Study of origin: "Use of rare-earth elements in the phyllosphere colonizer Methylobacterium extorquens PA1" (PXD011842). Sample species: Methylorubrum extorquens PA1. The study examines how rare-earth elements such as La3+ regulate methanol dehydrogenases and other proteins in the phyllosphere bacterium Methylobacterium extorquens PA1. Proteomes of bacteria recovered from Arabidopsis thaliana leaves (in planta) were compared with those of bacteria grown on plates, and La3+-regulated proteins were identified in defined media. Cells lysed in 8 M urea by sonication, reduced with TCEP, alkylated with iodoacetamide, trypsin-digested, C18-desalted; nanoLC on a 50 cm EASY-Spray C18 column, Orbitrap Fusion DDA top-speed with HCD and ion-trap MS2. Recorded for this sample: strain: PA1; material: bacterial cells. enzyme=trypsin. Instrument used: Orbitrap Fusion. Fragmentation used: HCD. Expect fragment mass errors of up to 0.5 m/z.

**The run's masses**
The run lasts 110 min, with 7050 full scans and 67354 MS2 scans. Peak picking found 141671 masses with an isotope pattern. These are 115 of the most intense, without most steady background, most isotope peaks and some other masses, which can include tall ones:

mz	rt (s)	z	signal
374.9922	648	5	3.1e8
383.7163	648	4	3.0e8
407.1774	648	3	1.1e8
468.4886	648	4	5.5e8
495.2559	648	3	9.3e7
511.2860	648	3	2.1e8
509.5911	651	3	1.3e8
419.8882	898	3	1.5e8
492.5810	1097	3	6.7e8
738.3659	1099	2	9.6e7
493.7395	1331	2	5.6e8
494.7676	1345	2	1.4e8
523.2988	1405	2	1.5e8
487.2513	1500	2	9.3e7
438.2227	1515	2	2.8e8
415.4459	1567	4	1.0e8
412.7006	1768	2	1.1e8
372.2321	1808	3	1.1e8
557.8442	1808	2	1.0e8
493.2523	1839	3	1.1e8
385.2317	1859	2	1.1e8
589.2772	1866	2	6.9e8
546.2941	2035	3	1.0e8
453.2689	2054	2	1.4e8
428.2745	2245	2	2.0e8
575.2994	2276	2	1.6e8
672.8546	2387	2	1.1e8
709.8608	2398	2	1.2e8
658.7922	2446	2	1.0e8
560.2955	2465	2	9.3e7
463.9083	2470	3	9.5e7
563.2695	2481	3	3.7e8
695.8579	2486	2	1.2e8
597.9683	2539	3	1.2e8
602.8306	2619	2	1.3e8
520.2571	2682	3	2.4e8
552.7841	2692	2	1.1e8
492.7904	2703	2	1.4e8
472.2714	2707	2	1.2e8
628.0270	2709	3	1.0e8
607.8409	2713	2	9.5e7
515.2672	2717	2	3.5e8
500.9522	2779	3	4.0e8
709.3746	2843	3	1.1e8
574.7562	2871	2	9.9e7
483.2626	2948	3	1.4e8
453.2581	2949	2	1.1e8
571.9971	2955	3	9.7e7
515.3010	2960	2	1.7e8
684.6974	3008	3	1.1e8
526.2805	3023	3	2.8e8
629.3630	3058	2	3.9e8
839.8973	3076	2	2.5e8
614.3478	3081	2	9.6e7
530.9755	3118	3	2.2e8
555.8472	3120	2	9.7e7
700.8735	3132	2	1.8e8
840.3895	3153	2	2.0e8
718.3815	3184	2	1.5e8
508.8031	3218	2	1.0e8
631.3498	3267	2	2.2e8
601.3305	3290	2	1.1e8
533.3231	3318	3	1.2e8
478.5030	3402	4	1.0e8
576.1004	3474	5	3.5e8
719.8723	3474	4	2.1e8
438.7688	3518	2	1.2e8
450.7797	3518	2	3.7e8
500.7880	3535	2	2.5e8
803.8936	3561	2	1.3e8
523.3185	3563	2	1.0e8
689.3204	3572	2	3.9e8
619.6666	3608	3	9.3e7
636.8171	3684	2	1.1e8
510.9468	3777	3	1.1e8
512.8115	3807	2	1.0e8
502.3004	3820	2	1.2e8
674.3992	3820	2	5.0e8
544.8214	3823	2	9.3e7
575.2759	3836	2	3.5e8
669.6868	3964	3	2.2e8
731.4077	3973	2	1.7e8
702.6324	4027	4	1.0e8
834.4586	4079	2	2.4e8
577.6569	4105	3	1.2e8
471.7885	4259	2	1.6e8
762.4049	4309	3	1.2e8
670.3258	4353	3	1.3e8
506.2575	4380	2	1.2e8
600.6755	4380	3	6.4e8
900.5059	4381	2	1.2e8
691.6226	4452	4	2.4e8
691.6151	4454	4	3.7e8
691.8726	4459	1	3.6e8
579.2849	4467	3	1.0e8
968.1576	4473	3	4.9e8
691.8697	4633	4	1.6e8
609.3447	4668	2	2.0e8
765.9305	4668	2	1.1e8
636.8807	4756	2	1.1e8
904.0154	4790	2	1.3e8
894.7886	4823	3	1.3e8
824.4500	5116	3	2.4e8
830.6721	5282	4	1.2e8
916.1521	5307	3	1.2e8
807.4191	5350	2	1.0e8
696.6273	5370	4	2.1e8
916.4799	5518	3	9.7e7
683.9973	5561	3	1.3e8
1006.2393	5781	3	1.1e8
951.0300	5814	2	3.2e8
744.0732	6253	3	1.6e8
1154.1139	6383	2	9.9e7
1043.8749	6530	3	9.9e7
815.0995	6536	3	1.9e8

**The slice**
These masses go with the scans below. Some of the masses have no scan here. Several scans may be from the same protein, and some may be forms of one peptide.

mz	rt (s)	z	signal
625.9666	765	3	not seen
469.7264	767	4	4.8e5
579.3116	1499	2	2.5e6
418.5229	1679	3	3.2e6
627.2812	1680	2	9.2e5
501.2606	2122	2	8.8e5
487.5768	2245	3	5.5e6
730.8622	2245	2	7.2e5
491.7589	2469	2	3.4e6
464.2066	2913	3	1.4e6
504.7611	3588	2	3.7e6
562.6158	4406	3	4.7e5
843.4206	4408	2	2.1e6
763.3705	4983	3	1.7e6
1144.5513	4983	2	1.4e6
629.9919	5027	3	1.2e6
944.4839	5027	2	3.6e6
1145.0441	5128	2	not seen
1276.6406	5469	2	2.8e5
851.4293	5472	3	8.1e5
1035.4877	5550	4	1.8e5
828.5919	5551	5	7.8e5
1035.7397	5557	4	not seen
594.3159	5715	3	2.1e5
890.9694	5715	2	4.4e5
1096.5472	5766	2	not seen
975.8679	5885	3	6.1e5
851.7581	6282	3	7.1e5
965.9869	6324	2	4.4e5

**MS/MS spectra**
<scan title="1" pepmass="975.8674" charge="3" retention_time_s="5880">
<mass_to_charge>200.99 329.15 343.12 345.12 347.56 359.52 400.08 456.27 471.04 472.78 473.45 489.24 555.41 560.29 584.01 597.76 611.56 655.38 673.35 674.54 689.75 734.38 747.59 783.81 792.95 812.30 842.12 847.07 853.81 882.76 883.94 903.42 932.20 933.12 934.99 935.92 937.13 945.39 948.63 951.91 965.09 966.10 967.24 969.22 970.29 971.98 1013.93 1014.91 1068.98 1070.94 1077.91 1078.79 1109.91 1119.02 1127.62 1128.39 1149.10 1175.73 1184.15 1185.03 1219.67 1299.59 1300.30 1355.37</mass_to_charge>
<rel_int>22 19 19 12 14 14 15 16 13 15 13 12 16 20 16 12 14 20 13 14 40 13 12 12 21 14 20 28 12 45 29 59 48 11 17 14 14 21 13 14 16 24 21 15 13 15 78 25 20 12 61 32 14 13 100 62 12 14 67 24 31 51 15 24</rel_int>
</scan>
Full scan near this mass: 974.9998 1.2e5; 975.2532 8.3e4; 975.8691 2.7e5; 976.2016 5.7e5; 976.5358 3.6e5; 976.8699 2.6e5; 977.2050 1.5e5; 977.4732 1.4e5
Peptide: AEQC(+57.02)ALVQYVAAEDRPNLNLVVIVLK
Confidence in the match: very strong
Other possibilities: none
From: Invasion associated locus B family protein (TK0001_5749, A0A2N9AYD7, Methylorubrum extorquens)
Peak assignments:
- 611.56: y11++
- 689.75: y12++
- 847.07: y15++
- 882.76: y16++
- 932.20: y17++
- 1013.93: y18++
- 1077.91: y19++
- 1127.62: y20++
- 1184.15: y21++
- 1219.67: y22++
- 1299.59: y23++
- 200.99: b2
- 329.15: b3
- 489.24: b4
- 560.29: b5
- 673.35: b6
- 655.38: b6-H2O

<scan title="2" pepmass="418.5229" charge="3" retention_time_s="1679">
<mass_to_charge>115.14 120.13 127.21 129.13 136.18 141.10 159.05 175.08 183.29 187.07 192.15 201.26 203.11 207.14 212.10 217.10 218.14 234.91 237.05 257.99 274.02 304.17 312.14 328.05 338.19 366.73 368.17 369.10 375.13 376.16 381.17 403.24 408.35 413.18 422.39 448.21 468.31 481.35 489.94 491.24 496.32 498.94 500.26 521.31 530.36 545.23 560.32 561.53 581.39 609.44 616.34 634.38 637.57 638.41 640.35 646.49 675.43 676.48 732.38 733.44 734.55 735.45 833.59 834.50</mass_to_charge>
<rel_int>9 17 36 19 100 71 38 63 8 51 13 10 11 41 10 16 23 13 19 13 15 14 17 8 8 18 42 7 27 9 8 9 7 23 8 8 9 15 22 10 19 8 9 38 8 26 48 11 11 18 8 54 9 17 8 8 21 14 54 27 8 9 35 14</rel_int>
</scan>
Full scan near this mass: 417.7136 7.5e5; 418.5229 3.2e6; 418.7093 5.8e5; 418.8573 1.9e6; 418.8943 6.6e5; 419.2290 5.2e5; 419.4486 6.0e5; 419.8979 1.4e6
Peptide: ADAYTGDFTHR
Confidence in the match: very strong
Other possibilities: none
From: Probable farnesyl diphosphate synthase (ispA, A0A2N9ARG6, Methylorubrum extorquens)
Peak assignments:
- 175.08: y1
- 312.14: y2
- 413.18: y3
- 207.14: y3++
- 560.32: y4
- 675.43: y5
- 338.19: y5++
- 732.38: y6
- 366.73: y6++
- 833.59: y7
- 498.94: y8++
- 187.07: b2
- 257.99: b3
- 408.35: y7-H2O++
- 403.24: b4-H2O
- 159.05: a2
- 120.13: immonium F
- 136.18: immonium Y
- 733.44: y6 iso1
- 834.50: y7 iso1

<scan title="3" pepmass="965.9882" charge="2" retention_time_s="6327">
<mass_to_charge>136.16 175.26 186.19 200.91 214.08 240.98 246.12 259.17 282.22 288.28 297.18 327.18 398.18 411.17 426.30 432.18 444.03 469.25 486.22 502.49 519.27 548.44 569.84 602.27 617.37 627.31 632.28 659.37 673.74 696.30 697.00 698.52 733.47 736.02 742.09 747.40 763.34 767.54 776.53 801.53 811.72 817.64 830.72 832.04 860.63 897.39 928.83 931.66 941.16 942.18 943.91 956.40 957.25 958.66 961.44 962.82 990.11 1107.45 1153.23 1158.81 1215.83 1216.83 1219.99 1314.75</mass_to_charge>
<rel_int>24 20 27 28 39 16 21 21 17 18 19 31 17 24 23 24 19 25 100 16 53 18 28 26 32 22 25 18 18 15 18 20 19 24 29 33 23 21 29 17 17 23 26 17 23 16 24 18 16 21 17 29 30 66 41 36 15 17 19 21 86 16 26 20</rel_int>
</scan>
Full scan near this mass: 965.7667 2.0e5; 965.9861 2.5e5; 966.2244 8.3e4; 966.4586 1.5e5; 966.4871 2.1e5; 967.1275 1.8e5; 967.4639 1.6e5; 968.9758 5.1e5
Peptide: (+43.01)-ASGLGGMVGGQLLDLSAEGR
Confidence in the match: moderate
Other possibilities: none
From: Probable farnesyl diphosphate synthase (ispA, A0A2N9ARG6, Methylorubrum extorquens), if the peptide is right
Peak assignments:
- 175.26: y1
- 432.18: y4
- 519.27: y5
- 632.28: y6
- 747.40: y7
- 860.63: y8
- 1158.81: y11
- 1215.83: y12
- 1314.75: y13
- 259.17: b3
- 486.22: b6
- 617.37: b7
- 958.66: b11
- 214.08: y2-H2O
- 240.98: b3-H2O
- 411.17: b5-H2O
- 957.25: prec-H2O++
- 1216.83: y12 iso1

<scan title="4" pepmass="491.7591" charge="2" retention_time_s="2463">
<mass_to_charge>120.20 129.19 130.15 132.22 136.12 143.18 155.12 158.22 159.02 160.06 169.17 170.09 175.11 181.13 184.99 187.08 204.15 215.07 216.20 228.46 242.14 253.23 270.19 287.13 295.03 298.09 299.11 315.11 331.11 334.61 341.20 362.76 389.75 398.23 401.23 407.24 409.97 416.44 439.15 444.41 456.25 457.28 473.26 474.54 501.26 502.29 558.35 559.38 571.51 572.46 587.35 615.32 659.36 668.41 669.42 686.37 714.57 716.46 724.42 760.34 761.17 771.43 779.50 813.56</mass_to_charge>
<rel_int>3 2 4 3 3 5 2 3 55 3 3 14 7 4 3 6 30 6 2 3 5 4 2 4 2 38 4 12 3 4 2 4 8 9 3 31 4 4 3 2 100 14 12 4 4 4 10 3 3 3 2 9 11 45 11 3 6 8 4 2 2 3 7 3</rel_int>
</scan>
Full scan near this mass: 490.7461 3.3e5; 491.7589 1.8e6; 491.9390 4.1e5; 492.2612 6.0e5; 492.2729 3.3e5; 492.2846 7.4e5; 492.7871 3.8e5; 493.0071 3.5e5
Peptide: WQPDPAIR
Confidence in the match: strong
Other possibilities: none
From: Probable farnesyl diphosphate synthase (ispA, A0A2N9ARG6, Methylorubrum extorquens)
Peak assignments:
- 175.11: y1
- 456.25: y4
- 668.41: y6
- 315.11: b2
- 270.19: y2-H2O
- 341.20: y3-H2O
- 389.75: y7-H2O++
- 298.09: b2-NH3
- 287.13: a2
- 457.28: y4 iso1
- 669.42: y6 iso1

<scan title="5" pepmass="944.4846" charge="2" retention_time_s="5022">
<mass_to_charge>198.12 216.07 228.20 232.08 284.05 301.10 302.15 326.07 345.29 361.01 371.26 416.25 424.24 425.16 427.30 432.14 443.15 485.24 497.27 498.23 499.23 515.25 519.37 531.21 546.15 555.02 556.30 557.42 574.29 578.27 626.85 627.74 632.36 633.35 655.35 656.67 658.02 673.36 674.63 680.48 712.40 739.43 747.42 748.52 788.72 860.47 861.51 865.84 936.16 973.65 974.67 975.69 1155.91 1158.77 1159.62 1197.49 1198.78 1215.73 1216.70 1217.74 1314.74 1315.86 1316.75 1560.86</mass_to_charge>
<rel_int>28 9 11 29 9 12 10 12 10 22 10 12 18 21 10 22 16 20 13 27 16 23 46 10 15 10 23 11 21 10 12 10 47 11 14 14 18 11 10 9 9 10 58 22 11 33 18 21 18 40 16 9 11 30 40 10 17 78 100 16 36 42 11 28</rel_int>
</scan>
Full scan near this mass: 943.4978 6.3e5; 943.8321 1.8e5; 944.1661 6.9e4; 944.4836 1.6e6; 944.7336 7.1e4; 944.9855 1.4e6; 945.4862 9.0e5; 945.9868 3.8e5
Peptide: ASGLGGMVGGQLLDLSAEGR
Confidence in the match: very strong
Other possibilities: none
From: Probable farnesyl diphosphate synthase (ispA, A0A2N9ARG6, Methylorubrum extorquens)
Peak assignments:
- 232.08: y2
- 361.01: y3
- 432.14: y4
- 519.37: y5
- 632.36: y6
- 747.42: y7
- 860.47: y8
- 973.65: y9
- 1158.77: y11
- 1215.73: y12
- 1314.74: y13
- 658.02: y13++
- 216.07: b3
- 443.15: b6
- 574.29: b7
- 673.36: b8
- 198.12: b3-H2O
- 425.16: b6-H2O
- 556.30: b7-H2O
- 655.35: b8-H2O
- 712.40: b9-H2O
- 301.10: a4
- 557.42: b7-H2O iso1
- 633.35: y6 iso1
- 748.52: y7 iso1
- 861.51: y8 iso1
- 974.67: y9 iso1

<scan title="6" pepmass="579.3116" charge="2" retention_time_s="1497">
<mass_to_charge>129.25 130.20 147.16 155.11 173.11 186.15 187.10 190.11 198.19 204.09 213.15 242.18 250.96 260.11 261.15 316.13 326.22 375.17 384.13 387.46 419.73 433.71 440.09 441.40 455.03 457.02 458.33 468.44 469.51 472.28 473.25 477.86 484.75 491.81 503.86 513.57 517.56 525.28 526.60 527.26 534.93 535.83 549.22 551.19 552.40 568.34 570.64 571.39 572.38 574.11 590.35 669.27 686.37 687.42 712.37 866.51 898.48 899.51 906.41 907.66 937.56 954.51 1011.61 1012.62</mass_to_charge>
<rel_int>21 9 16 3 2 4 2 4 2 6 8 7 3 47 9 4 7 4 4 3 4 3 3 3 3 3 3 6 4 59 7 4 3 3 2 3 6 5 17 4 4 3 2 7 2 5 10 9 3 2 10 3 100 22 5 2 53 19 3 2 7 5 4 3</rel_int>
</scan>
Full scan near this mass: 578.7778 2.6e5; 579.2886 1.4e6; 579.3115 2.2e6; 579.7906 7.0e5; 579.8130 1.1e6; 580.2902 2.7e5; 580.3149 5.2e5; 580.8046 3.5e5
Peptide: RATELDPDIK
Confidence in the match: very strong
Other possibilities: none
From: Response regulator (BK022_11570, A0A1S1P663, Methylorubrum extorquens)
Peak assignments:
- 147.16: y1
- 260.11: y2
- 375.17: y3
- 472.28: y4
- 458.33: b4
- 571.39: b5
- 686.37: b6
- 898.48: b8
- 1011.61: b9
- 242.18: y2-H2O
- 669.27: b6-NH3
- 129.25: a1 or y1-H2O
- 570.64: prec-H2O++
- 473.25: y4 iso1
- 572.38: b5 iso1
- 687.42: b6 iso1
- 899.51: b8 iso1
- 1012.62: b9 iso1

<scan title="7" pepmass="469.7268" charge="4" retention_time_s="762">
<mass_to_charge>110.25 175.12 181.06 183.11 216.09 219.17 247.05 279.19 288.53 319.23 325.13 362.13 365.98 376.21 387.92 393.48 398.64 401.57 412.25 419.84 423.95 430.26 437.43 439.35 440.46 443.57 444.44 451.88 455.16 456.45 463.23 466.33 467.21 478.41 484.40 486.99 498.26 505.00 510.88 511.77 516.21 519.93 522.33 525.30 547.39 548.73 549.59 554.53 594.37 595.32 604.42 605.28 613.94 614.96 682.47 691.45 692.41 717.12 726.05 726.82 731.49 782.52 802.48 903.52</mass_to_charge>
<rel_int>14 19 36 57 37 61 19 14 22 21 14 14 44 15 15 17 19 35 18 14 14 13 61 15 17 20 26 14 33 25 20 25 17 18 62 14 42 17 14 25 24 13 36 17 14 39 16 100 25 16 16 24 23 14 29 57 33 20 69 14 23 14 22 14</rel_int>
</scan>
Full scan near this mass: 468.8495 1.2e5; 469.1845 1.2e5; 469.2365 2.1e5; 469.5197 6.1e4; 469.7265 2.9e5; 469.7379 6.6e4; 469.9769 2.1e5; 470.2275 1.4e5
Peptide: SQPLSHDAHTAHQFGSR
Confidence in the match: very strong
Other possibilities: none
From: Methyltransferase type 11 (Mchl_5219, B7KVP6, Methylorubrum extorquens)
Peak assignments:
- 175.12: y1
- 319.23: y3
- 466.33: y4
- 594.37: y5
- 731.49: y6
- 802.48: y7
- 903.52: y8
- 613.94: y11++
- 682.47: y12++
- 726.05: y13++
- 484.40: y13+++
- 782.52: y14++
- 522.33: y14+++
- 554.53: y15+++
- 216.09: b2
- 110.25: immonium H

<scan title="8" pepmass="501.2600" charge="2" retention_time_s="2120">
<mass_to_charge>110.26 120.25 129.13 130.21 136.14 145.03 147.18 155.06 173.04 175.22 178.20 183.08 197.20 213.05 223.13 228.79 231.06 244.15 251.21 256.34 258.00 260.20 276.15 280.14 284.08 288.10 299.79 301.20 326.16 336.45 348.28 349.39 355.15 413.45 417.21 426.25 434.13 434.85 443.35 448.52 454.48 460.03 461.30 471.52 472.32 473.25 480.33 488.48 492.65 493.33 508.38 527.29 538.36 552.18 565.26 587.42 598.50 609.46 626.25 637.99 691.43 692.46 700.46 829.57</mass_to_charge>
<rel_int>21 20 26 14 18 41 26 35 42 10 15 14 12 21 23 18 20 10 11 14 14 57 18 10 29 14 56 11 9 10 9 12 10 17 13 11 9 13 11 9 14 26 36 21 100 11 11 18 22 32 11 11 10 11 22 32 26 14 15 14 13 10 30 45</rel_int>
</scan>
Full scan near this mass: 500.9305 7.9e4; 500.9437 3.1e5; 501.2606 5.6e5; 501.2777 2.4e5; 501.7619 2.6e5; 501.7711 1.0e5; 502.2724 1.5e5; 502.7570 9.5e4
Against scan 6, the neutral mass is about 156.10 Da lighter. The peaks in common include scan 6's y1, y2 and y4.
Peptide: ATELDPDIK
Confidence in the match: very strong
Other possibilities: none
From: Response regulator (BK022_11570, A0A1S1P663, Methylorubrum extorquens)
Peak assignments:
- 147.18: y1
- 260.20: y2
- 472.32: y4
- 587.42: y5
- 700.46: y6
- 829.57: y7
- 173.04: b2
- 129.13: y1-H2O
- 155.06: b2-H2O
- 284.08: b3-H2O
- 145.03: a2
- 492.65: prec-H2O++
- 473.25: y4 iso1

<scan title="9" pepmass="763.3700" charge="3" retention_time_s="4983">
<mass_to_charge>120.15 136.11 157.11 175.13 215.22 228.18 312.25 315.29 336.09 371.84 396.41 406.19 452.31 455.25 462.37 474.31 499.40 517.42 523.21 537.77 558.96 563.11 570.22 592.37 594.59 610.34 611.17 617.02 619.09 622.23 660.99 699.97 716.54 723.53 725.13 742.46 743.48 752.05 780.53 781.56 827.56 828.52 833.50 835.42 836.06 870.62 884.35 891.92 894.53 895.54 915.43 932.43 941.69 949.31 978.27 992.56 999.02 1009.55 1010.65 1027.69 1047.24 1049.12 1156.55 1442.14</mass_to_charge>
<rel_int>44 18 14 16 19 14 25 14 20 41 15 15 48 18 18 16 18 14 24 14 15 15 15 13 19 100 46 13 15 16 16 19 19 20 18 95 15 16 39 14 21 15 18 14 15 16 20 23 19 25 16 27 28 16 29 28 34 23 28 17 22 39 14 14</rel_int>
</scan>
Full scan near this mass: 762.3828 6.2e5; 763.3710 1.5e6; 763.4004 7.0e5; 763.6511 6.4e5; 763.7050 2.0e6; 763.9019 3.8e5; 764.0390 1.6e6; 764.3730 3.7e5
Peptide: ALQNAGYDVLSFDNGLSAYNR
Confidence in the match: very strong
Other possibilities: none
From: Response regulator (BK022_11570, A0A1S1P663, Methylorubrum extorquens)
Peak assignments:
- 175.13: y1
- 452.31: y3
- 610.34: y5
- 723.53: y6
- 780.53: y7
- 894.53: y8
- 1009.55: y9
- 1156.55: y10
- 622.23: y11++
- 833.50: b8
- 932.43: b9
- 592.37: y5-H2O
- 992.56: y9-NH3
- 915.43: b9-NH3
- 523.21: y4 or b10++
- 120.15: immonium F
- 136.11: immonium Y
- 611.17: y5 iso1
- 781.56: y7 iso1

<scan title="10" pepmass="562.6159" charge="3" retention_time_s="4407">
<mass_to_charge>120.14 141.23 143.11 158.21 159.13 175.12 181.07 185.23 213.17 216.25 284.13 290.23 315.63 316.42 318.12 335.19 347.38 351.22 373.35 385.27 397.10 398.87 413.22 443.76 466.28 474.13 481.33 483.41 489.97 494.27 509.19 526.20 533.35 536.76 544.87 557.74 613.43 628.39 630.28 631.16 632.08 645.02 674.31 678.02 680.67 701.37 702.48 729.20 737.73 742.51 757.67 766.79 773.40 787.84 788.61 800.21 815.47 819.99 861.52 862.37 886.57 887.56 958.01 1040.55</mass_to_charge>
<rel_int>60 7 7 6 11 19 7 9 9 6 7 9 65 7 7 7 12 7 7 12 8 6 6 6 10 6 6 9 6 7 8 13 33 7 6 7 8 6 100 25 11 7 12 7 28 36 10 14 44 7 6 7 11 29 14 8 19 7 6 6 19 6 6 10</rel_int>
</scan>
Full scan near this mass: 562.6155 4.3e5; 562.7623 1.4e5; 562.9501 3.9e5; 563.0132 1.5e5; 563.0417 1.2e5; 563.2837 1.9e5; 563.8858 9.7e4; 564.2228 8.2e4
Peptide: LVALC(+57.02)EEAVAPWGDR
Confidence in the match: very strong
Other possibilities: none
From: Probable farnesyl diphosphate synthase (ispA, A0A2N9ARG6, Methylorubrum extorquens)
Peak assignments:
- 175.12: y1
- 290.23: y2
- 347.38: y3
- 533.35: y4
- 630.28: y5
- 315.63: y5++
- 701.37: y6
- 351.22: y6++
- 737.73: y13++
- 213.17: b2
- 284.13: b3
- 815.47: b7
- 886.57: b8
- 443.76: b8++
- 158.21: y1-NH3
- 613.43: y5-NH3
- 185.23: a2
- 159.13: immonium W
- 631.16: y5 iso1
- 702.48: y6 iso1
- 887.56: b8 iso1

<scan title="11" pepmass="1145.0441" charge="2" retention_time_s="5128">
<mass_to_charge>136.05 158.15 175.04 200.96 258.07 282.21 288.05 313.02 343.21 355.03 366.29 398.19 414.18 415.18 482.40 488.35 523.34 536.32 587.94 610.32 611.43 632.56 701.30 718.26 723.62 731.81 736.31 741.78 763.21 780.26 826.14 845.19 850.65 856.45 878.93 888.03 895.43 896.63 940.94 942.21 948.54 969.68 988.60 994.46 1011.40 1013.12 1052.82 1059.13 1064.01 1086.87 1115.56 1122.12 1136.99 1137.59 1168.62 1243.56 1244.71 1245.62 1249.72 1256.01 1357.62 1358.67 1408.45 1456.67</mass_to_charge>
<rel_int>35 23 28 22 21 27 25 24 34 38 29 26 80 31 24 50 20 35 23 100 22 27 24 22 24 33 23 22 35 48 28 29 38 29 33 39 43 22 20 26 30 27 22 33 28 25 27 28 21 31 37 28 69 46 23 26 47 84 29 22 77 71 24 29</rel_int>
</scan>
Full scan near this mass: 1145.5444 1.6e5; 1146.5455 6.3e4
Against scan 9, this peptide measures about 0.99 Da heavier. The peaks in common include that scan's y1, y5 and y7.
Peptide: ALQNAGYDVLSFDN(+0.98)GLSAYNR
Confidence in the match: very strong
Other possibilities: none
From: Response regulator (BK022_11570, A0A1S1P663, Methylorubrum extorquens)
Peak assignments:
- 175.04: y1
- 523.34: y4
- 610.32: y5
- 780.26: y7
- 895.43: y8
- 1244.71: y11
- 1357.62: y12
- 1456.67: y13
- 718.26: b7
- 158.15: y1-NH3
- 701.30: b7-NH3
- 1115.56: b11-NH3
- 1136.99: prec-NH3++
- 136.05: immonium Y
- 611.43: y5 iso1
- 1358.67: y12 iso1

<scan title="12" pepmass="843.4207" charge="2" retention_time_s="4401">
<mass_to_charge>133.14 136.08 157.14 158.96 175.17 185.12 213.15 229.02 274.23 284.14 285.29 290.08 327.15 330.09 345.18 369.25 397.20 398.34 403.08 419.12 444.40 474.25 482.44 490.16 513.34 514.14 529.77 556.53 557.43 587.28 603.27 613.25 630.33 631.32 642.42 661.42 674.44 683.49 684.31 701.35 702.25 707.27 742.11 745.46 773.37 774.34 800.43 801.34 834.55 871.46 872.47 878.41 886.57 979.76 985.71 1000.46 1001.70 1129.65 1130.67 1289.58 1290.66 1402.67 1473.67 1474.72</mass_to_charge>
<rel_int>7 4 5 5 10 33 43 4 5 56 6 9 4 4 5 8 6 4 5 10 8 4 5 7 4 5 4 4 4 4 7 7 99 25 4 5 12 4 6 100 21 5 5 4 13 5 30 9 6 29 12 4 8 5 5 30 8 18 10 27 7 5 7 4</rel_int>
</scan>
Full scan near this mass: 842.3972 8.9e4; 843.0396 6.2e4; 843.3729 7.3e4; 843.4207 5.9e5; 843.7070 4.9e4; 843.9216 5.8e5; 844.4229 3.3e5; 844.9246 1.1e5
The same neutral mass as scan 10, at another charge and at about the same time. The peaks in common include scan 10's b2, b3, b8, y1, y2, y5 and y6.
Peptide: LVALC(+57.02)EEAVAPWGDR
Confidence in the match: very strong
Other possibilities: none
From: Probable farnesyl diphosphate synthase (ispA, A0A2N9ARG6, Methylorubrum extorquens)
Peak assignments:
- 175.17: y1
- 290.08: y2
- 630.33: y5
- 701.35: y6
- 800.43: y7
- 871.46: y8
- 1000.46: y9
- 1129.65: y10
- 1289.58: y11
- 1402.67: y12
- 1473.67: y13
- 213.15: b2
- 284.14: b3
- 397.20: b4
- 557.43: b5
- 886.57: b8
- 157.14: y1-H2O
- 330.09: y3-NH3
- 613.25: y5-NH3
- 684.31: y6-NH3
- 185.12: a2
- 369.25: a4
- 834.55: prec-H2O++
- 158.96: immonium W
- 631.32: y5 iso1
- 702.25: y6 iso1
- 801.34: y7 iso1
- 872.47: y8 iso1
- 1130.67: y10 iso1
- 1290.66: y11 iso1
- 1474.72: y13 iso1

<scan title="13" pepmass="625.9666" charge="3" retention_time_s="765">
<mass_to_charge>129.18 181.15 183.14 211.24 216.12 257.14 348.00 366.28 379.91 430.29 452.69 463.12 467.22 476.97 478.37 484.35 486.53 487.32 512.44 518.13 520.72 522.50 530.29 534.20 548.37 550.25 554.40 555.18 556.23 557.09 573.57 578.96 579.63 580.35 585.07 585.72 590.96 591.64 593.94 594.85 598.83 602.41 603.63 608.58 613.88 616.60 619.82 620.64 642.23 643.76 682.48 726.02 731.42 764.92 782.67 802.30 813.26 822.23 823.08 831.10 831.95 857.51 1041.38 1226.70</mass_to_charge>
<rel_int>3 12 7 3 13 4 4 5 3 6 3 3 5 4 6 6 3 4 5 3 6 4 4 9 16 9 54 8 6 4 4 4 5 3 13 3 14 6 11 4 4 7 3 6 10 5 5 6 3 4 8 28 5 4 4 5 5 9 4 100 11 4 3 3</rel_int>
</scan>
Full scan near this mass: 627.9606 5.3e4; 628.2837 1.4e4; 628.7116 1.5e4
The same neutral mass as scan 7, in a different charge state and at about the same time. Shared peaks include scan 7's b2, y6, y7, y11++, y12++, y13++, y14++ and y15+++.
Peptide: SQPLSHDAHTAHQFGSR
Confidence in the match: very strong
Other possibilities: none
From: Methyltransferase type 11 (Mchl_5219, B7KVP6, Methylorubrum extorquens)
Peak assignments:
- 731.42: y6
- 802.30: y7
- 520.72: y9++
- 1226.70: y11
- 613.88: y11++
- 682.48: y12++
- 726.02: y13++
- 782.67: y14++
- 831.10: y15++
- 554.40: y15+++
- 216.12: b2
- 487.32: b9++
- 822.23: y15-H2O++ or y15-NH3++

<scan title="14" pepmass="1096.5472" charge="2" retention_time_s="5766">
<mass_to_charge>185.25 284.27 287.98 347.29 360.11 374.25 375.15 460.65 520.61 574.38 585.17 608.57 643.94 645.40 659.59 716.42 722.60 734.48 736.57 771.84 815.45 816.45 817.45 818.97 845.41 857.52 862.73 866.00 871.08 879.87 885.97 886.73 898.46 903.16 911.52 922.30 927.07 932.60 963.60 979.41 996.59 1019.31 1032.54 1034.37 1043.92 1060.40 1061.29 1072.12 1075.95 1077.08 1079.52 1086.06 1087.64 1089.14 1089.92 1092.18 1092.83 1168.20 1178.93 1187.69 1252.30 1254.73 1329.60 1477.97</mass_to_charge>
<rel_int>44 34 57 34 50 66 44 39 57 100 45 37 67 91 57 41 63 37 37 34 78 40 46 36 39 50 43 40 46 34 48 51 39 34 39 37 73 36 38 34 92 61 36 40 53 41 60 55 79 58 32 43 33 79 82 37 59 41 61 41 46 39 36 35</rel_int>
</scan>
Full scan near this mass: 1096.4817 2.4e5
Peptide: SVTALDLSQSM(+15.99)LDAVAAEAQR
Confidence in the match: strong
Other possibilities: none
From: Methyltransferase type 11 (Mchl_5219, B7KVP6, Methylorubrum extorquens)
Peak assignments:
- 374.25: y3
- 574.38: y5
- 645.40: y6
- 815.45: y8
- 898.46: b9-NH3
- 1087.64: prec-H2O++
- 816.45: y8 iso1

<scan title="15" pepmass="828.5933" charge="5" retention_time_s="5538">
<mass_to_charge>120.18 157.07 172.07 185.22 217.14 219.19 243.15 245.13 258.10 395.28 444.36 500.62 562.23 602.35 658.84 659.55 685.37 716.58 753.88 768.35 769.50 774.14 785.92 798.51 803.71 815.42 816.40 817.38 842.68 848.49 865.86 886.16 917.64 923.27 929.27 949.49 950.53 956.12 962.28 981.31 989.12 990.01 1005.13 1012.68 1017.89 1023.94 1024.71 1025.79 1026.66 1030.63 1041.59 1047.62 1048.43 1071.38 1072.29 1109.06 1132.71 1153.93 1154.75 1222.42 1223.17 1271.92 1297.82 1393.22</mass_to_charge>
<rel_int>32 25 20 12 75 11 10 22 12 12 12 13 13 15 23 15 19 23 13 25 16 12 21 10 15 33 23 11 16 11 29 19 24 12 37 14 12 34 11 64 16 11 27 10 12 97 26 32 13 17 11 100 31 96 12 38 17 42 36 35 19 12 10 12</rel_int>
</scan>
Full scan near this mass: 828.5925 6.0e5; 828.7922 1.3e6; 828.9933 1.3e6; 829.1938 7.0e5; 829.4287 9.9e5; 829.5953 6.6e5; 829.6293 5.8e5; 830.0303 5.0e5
Peptide: MLGGAEDAALAAGAGVELVHC(+57.02)YSLVHDDLPAMDDDDLRR
Confidence in the match: strong
Other possibilities: none
From: Probable farnesyl diphosphate synthase (ispA, A0A2N9ARG6, Methylorubrum extorquens)
Peak assignments:
- 444.36: y3
- 395.28: y6++
- 602.35: y10++
- 658.84: y11++
- 1153.93: y19++
- 1222.42: y20++
- 815.42: y20+++
- 1271.92: y21++
- 245.13: b2
- 929.27: b10
- 1071.38: b12
- 917.64: b20++
- 157.07: y1-H2O
- 217.14: a2
- 1072.29: b12 iso1

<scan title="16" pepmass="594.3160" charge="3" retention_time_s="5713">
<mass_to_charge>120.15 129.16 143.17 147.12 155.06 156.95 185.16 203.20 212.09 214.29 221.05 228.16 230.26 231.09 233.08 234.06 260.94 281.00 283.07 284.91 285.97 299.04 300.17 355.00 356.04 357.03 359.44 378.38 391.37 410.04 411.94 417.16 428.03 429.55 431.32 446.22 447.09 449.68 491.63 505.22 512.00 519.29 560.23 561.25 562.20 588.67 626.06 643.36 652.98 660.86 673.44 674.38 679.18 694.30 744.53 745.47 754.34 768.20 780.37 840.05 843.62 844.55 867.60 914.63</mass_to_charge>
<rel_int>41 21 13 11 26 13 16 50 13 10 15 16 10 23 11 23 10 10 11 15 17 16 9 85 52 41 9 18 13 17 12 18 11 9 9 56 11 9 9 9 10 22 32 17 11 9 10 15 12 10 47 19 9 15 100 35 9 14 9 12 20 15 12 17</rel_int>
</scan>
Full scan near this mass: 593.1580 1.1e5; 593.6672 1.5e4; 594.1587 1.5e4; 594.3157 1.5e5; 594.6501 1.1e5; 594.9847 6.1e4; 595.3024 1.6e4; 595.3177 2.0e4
Peptide: VMFITGFAAVALNPDSK
Confidence in the match: very strong
Other possibilities: none
From: Response regulator (BK022_11570, A0A1S1P663, Methylorubrum extorquens)
Peak assignments:
- 147.12: y1
- 234.06: y2
- 446.22: y4
- 560.23: y5
- 673.44: y6
- 744.53: y7
- 843.62: y8
- 914.63: y9
- 231.09: b2
- 378.38: b3
- 867.60: b8
- 519.29: b10++
- 129.16: y1-H2O
- 203.20: a2
- 588.67: prec-H2O+++
- 120.15: immonium F
- 447.09: y4 iso1
- 674.38: y6 iso1
- 745.47: y7 iso1

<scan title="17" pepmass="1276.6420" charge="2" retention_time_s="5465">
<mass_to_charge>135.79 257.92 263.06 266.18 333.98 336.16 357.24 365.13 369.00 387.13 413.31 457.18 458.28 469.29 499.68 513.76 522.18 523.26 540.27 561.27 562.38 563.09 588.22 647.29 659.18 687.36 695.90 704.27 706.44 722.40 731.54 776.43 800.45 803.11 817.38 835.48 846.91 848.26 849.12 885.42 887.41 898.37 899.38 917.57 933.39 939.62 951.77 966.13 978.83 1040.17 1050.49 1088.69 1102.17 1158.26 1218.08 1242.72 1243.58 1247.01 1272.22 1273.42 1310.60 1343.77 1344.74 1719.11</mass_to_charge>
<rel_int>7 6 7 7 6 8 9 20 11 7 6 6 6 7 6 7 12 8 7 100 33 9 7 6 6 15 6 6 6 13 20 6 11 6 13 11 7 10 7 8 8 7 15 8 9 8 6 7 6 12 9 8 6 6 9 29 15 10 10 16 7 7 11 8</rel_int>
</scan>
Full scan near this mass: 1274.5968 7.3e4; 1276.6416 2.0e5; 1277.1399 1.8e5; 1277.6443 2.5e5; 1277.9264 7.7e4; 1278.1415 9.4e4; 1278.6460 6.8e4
Peptide: NGSQSTFIVFQTPEEGVGIPVSMK
Confidence in the match: strong
Other possibilities: none
From: Invasion associated locus B family protein (TK0001_5749, A0A2N9AYD7, Methylorubrum extorquens)
Peak assignments:
- 365.13: y3
- 561.27: y5
- 731.54: y7
- 1242.72: y12
- 1343.77: y13
- 1040.17: y19++
- 387.13: b4
- 722.40: b7
- 835.48: b8
- 1310.60: b12
- 457.18: b5-NH3
- 704.27: b7-H2O
- 817.38: b8-H2O
- 917.57: b9-NH3
- 562.38: y5 iso1
- 1243.58: y12 iso1

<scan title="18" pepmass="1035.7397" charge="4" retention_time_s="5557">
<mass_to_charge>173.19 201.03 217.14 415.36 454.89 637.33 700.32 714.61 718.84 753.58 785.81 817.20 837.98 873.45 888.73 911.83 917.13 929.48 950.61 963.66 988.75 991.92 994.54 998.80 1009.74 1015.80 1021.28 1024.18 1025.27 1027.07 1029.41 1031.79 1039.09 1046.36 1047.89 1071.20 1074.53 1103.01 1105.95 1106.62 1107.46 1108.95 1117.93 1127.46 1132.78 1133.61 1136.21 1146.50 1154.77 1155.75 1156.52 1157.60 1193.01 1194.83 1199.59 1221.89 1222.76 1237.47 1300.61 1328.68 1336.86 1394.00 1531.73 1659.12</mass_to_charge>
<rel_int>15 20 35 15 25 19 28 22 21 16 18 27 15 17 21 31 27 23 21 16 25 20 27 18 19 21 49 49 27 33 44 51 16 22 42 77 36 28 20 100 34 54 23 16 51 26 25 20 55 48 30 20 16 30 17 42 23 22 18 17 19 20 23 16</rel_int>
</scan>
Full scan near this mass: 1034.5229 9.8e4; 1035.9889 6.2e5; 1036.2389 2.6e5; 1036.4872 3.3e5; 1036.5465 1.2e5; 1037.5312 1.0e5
Peptide: no confident match

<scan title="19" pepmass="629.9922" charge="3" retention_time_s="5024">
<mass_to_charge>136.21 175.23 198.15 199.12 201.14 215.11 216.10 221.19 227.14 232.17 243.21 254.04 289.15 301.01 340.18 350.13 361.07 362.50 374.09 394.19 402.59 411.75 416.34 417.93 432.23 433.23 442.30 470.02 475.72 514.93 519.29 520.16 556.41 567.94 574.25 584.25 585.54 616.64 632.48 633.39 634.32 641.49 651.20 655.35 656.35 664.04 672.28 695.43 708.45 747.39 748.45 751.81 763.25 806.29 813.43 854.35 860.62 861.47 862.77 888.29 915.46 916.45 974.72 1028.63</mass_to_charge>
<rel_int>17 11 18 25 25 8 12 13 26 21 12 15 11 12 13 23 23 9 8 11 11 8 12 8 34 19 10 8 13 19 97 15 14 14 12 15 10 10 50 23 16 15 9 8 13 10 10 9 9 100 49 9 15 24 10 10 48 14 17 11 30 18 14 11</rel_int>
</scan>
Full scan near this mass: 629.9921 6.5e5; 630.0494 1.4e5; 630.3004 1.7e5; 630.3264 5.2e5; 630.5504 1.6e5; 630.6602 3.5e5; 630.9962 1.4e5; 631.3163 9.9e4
The same neutral mass as scan 5, at another charge and at about the same time. Shared peaks include scan 5's b7, y2, y3, y4, y5, y6, y7 and y8.
Peptide: ASGLGGMVGGQLLDLSAEGR
Confidence in the match: very strong
Other possibilities: none
From: Probable farnesyl diphosphate synthase (ispA, A0A2N9ARG6, Methylorubrum extorquens)
Peak assignments:
- 175.23: y1
- 232.17: y2
- 361.07: y3
- 432.23: y4
- 519.29: y5
- 632.48: y6
- 747.39: y7
- 860.62: y8
- 751.81: y15++
- 216.10: b3
- 574.25: b7
- 394.19: b10++
- 915.46: b11
- 1028.63: b12
- 514.93: b12++
- 215.11: y2-NH3
- 198.15: b3-H2O
- 655.35: b8-H2O
- 520.16: y5 iso1
- 633.39: y6 iso1
- 748.45: y7 iso1
- 861.47: y8 iso1
- 916.45: b11 iso1

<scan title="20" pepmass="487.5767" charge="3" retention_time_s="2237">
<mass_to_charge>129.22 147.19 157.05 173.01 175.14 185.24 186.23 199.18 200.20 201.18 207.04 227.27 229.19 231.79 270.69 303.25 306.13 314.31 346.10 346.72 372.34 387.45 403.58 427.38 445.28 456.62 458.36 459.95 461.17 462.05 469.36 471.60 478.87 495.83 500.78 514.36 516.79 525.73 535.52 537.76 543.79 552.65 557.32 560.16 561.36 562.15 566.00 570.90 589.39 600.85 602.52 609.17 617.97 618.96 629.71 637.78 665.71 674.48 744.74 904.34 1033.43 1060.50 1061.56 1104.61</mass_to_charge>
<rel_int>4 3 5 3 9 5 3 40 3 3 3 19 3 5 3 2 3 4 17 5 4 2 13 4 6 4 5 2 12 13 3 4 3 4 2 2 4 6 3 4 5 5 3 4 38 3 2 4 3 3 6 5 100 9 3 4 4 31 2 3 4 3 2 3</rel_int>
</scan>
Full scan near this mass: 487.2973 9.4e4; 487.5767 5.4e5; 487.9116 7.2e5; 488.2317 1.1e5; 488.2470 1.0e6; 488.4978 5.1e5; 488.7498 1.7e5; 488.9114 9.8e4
Peptide: ILLAEDDNDMRR
Confidence in the match: very strong
Other possibilities: none
From: Response regulator (BK022_11570, A0A1S1P663, Methylorubrum extorquens)
Peak assignments:
- 175.14: y1
- 462.05: y3
- 346.10: y5++
- 403.58: y6++
- 461.17: y7++
- 525.73: y8++
- 561.36: y9++
- 617.97: y10++
- 674.48: y11++
- 227.27: b2
- 445.28: y3-NH3
- 199.18: a2

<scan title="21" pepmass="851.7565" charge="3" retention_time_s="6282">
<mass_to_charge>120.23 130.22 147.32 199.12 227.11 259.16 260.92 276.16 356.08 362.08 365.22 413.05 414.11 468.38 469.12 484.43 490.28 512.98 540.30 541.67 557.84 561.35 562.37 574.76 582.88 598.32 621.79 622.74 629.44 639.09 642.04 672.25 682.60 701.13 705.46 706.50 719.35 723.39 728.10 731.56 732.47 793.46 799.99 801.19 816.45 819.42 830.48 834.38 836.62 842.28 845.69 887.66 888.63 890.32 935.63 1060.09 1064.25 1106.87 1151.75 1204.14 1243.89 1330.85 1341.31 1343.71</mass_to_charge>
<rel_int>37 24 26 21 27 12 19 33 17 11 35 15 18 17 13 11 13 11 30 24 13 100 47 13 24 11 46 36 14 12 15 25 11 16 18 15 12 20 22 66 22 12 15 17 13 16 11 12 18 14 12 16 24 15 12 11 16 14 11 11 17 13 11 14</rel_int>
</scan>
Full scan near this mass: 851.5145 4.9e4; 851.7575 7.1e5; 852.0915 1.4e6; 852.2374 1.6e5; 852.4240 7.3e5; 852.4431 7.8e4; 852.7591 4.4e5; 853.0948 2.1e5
Compared with scan 17, the neutral mass is about 0.98 Da heavier. The peaks in common include scan 17's y3, y5, y7 and y13.
Peptide: N(+0.98)GSQSTFIVFQTPEEGVGIPVSMK
Confidence in the match: moderate
Other possibilities: NGSQ(+0.98)STFIVFQTPEEGVGIPVSMK (very weak)
From: Invasion associated locus B family protein (TK0001_5749, A0A2N9AYD7, Methylorubrum extorquens)
Peak assignments (top candidate):
- 147.32: y1
- 365.22: y3
- 561.35: y5
- 731.56: y7
- 830.48: y8
- 887.66: y9
- 621.79: y12++
- 1343.71: y13
- 723.39: b7
- 836.62: b8
- 935.63: b9
- 834.38: b15++
- 1204.14: b23++
- 130.22: y1-NH3
- 801.19: y15-H2O++
- 819.42: b8-NH3
- 120.23: immonium F
- 562.37: y5 iso1
- 732.47: y7 iso1

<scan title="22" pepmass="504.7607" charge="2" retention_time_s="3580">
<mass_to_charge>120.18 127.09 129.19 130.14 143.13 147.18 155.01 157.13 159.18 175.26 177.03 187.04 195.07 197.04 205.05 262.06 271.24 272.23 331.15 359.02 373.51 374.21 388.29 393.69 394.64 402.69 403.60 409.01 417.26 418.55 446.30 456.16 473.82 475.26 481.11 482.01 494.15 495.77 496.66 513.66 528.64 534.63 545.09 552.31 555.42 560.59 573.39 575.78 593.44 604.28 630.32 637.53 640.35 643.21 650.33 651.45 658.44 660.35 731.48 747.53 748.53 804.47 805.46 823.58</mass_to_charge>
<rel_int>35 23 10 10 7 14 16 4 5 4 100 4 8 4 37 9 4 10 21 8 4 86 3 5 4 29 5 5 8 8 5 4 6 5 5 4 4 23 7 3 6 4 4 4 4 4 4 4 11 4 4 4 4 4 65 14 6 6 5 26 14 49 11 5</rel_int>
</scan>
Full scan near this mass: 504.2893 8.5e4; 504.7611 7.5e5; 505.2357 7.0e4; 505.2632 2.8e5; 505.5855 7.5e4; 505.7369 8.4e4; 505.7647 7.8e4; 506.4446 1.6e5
Peptide: GFGPGFDALK
Confidence in the match: very strong
Other possibilities: none
From: Invasion associated locus B family protein (TK0001_5749, A0A2N9AYD7, Methylorubrum extorquens)
Peak assignments:
- 147.18: y1
- 446.30: y4
- 593.44: y5
- 650.33: y6
- 747.53: y7
- 374.21: y7++
- 804.47: y8
- 402.69: y8++
- 205.05: b2
- 262.06: b3
- 359.02: b4
- 129.19: y1-H2O
- 130.14: y1-NH3
- 187.04: b2-H2O
- 660.35: b7-H2O
- 177.03: a2
- 331.15: y3 or a4
- 495.77: prec-H2O++
- 120.18: immonium F
- 651.45: y6 iso1
- 748.53: y7 iso1
- 805.46: y8 iso1

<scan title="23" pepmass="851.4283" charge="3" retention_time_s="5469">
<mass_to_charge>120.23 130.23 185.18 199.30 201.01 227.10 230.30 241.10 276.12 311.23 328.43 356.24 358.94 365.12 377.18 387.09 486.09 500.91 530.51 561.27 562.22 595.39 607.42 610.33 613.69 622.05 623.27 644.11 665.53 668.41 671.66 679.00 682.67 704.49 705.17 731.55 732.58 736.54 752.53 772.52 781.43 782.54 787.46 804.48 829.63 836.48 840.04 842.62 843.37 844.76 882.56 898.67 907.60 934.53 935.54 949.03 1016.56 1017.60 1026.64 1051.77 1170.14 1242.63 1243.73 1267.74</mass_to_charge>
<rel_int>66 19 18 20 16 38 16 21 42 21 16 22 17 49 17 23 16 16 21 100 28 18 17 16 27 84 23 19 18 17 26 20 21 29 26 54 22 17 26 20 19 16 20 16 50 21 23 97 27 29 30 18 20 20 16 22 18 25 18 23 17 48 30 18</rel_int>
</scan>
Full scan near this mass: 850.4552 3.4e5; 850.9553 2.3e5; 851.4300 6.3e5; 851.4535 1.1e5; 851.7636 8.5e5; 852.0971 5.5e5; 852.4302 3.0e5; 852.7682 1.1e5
The same neutral mass as scan 17, in a different charge state and at about the same time. The peaks in common include that scan's b4, y3, y5, y7 and y12.
Peptide: NGSQSTFIVFQTPEEGVGIPVSMK
Confidence in the match: strong
Other possibilities: none
From: Invasion associated locus B family protein (TK0001_5749, A0A2N9AYD7, Methylorubrum extorquens)
Peak assignments:
- 365.12: y3
- 561.27: y5
- 731.55: y7
- 1016.56: y10
- 1242.63: y12
- 622.05: y12++
- 736.54: y14++
- 387.09: b4
- 934.53: b9
- 704.49: b13++
- 241.10: b3-H2O
- 120.23: immonium F
- 562.22: y5 iso1
- 732.58: y7 iso1
- 1243.73: y12 iso1

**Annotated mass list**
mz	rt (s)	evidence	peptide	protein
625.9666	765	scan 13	SQPLSHDAHTAHQFGSR	Methyltransferase type 11 (B7KVP6)
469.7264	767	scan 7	SQPLSHDAHTAHQFGSR	Methyltransferase type 11 (B7KVP6)
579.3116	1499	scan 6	RATELDPDIK	Response regulator (A0A1S1P663)
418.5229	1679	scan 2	ADAYTGDFTHR	ispA
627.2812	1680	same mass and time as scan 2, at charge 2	ADAYTGDFTHR	ispA
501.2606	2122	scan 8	ATELDPDIK	Response regulator (A0A1S1P663)
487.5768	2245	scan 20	ILLAEDDNDMRR	Response regulator (A0A1S1P663)
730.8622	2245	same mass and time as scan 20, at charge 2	ILLAEDDNDMRR	Response regulator (A0A1S1P663)
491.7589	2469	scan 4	WQPDPAIR	ispA
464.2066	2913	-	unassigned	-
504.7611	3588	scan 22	GFGPGFDALK	Invasion associated locus B family protein (A0A2N9AYD7)
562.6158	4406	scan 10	LVALC(+57.02)EEAVAPWGDR	ispA
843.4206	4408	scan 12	LVALC(+57.02)EEAVAPWGDR	ispA
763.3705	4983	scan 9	ALQNAGYDVLSFDNGLSAYNR	Response regulator (A0A1S1P663)
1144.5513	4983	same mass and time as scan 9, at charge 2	ALQNAGYDVLSFDNGLSAYNR	Response regulator (A0A1S1P663)
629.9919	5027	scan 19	ASGLGGMVGGQLLDLSAEGR	ispA
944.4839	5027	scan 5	ASGLGGMVGGQLLDLSAEGR	ispA
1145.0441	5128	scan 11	ALQNAGYDVLSFDN(+0.98)GLSAYNR	Response regulator (A0A1S1P663)
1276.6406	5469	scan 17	NGSQSTFIVFQTPEEGVGIPVSMK	Invasion associated locus B family protein (A0A2N9AYD7)
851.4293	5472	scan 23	NGSQSTFIVFQTPEEGVGIPVSMK	Invasion associated locus B family protein (A0A2N9AYD7)
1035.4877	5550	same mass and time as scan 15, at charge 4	MLGGAEDAALAAGAGVELVHC(+57.02)YSLVHDDLPAMDDDDLRR	ispA
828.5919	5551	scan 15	MLGGAEDAALAAGAGVELVHC(+57.02)YSLVHDDLPAMDDDDLRR	ispA
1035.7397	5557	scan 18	unassigned	-
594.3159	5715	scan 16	VMFITGFAAVALNPDSK	Response regulator (A0A1S1P663)
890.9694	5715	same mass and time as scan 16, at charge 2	VMFITGFAAVALNPDSK	Response regulator (A0A1S1P663)
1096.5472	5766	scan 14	SVTALDLSQSM(+15.99)LDAVAAEAQR	Methyltransferase type 11 (B7KVP6)
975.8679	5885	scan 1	AEQC(+57.02)ALVQYVAAEDRPNLNLVVIVLK	Invasion associated locus B family protein (A0A2N9AYD7)
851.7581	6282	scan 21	N(+0.98)GSQSTFIVFQTPEEGVGIPVSMK (site uncertain)	Invasion associated locus B family protein (A0A2N9AYD7)
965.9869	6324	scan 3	(+43.01)-ASGLGGMVGGQLLDLSAEGR (uncertain)	ispA, if the peptide is right

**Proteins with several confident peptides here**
- Scans 1, 17, 21, 22 and 23: 3 peptides of Invasion associated locus B family protein (TK0001_5749, A0A2N9AYD7, Methylorubrum extorquens). These scans cover residues 61-86 and 147-180 of its 180 residues.
- Scans 2, 4, 5, 10, 12, 15 and 19: 5 peptides of Probable farnesyl diphosphate synthase (ispA, A0A2N9ARG6, Methylorubrum extorquens). These scans cover residues 13-23, 80-118, 152-159, 169-188 and 290-304 of its 320 residues. Scan 3 may belong here too.
- Scans 6, 8, 9, 11, 16 and 20: 5 peptides of Response regulator (BK022_11570, A0A1S1P663, Methylorubrum extorquens). These scans cover residues 3-14, 19-39 and 65-91 of its 118 residues.
- Scans 7, 13 and 14: 2 peptides of Methyltransferase type 11 (Mchl_5219, B7KVP6, Methylorubrum extorquens). These scans cover residues 2-18 and 68-88 of its 259 residues.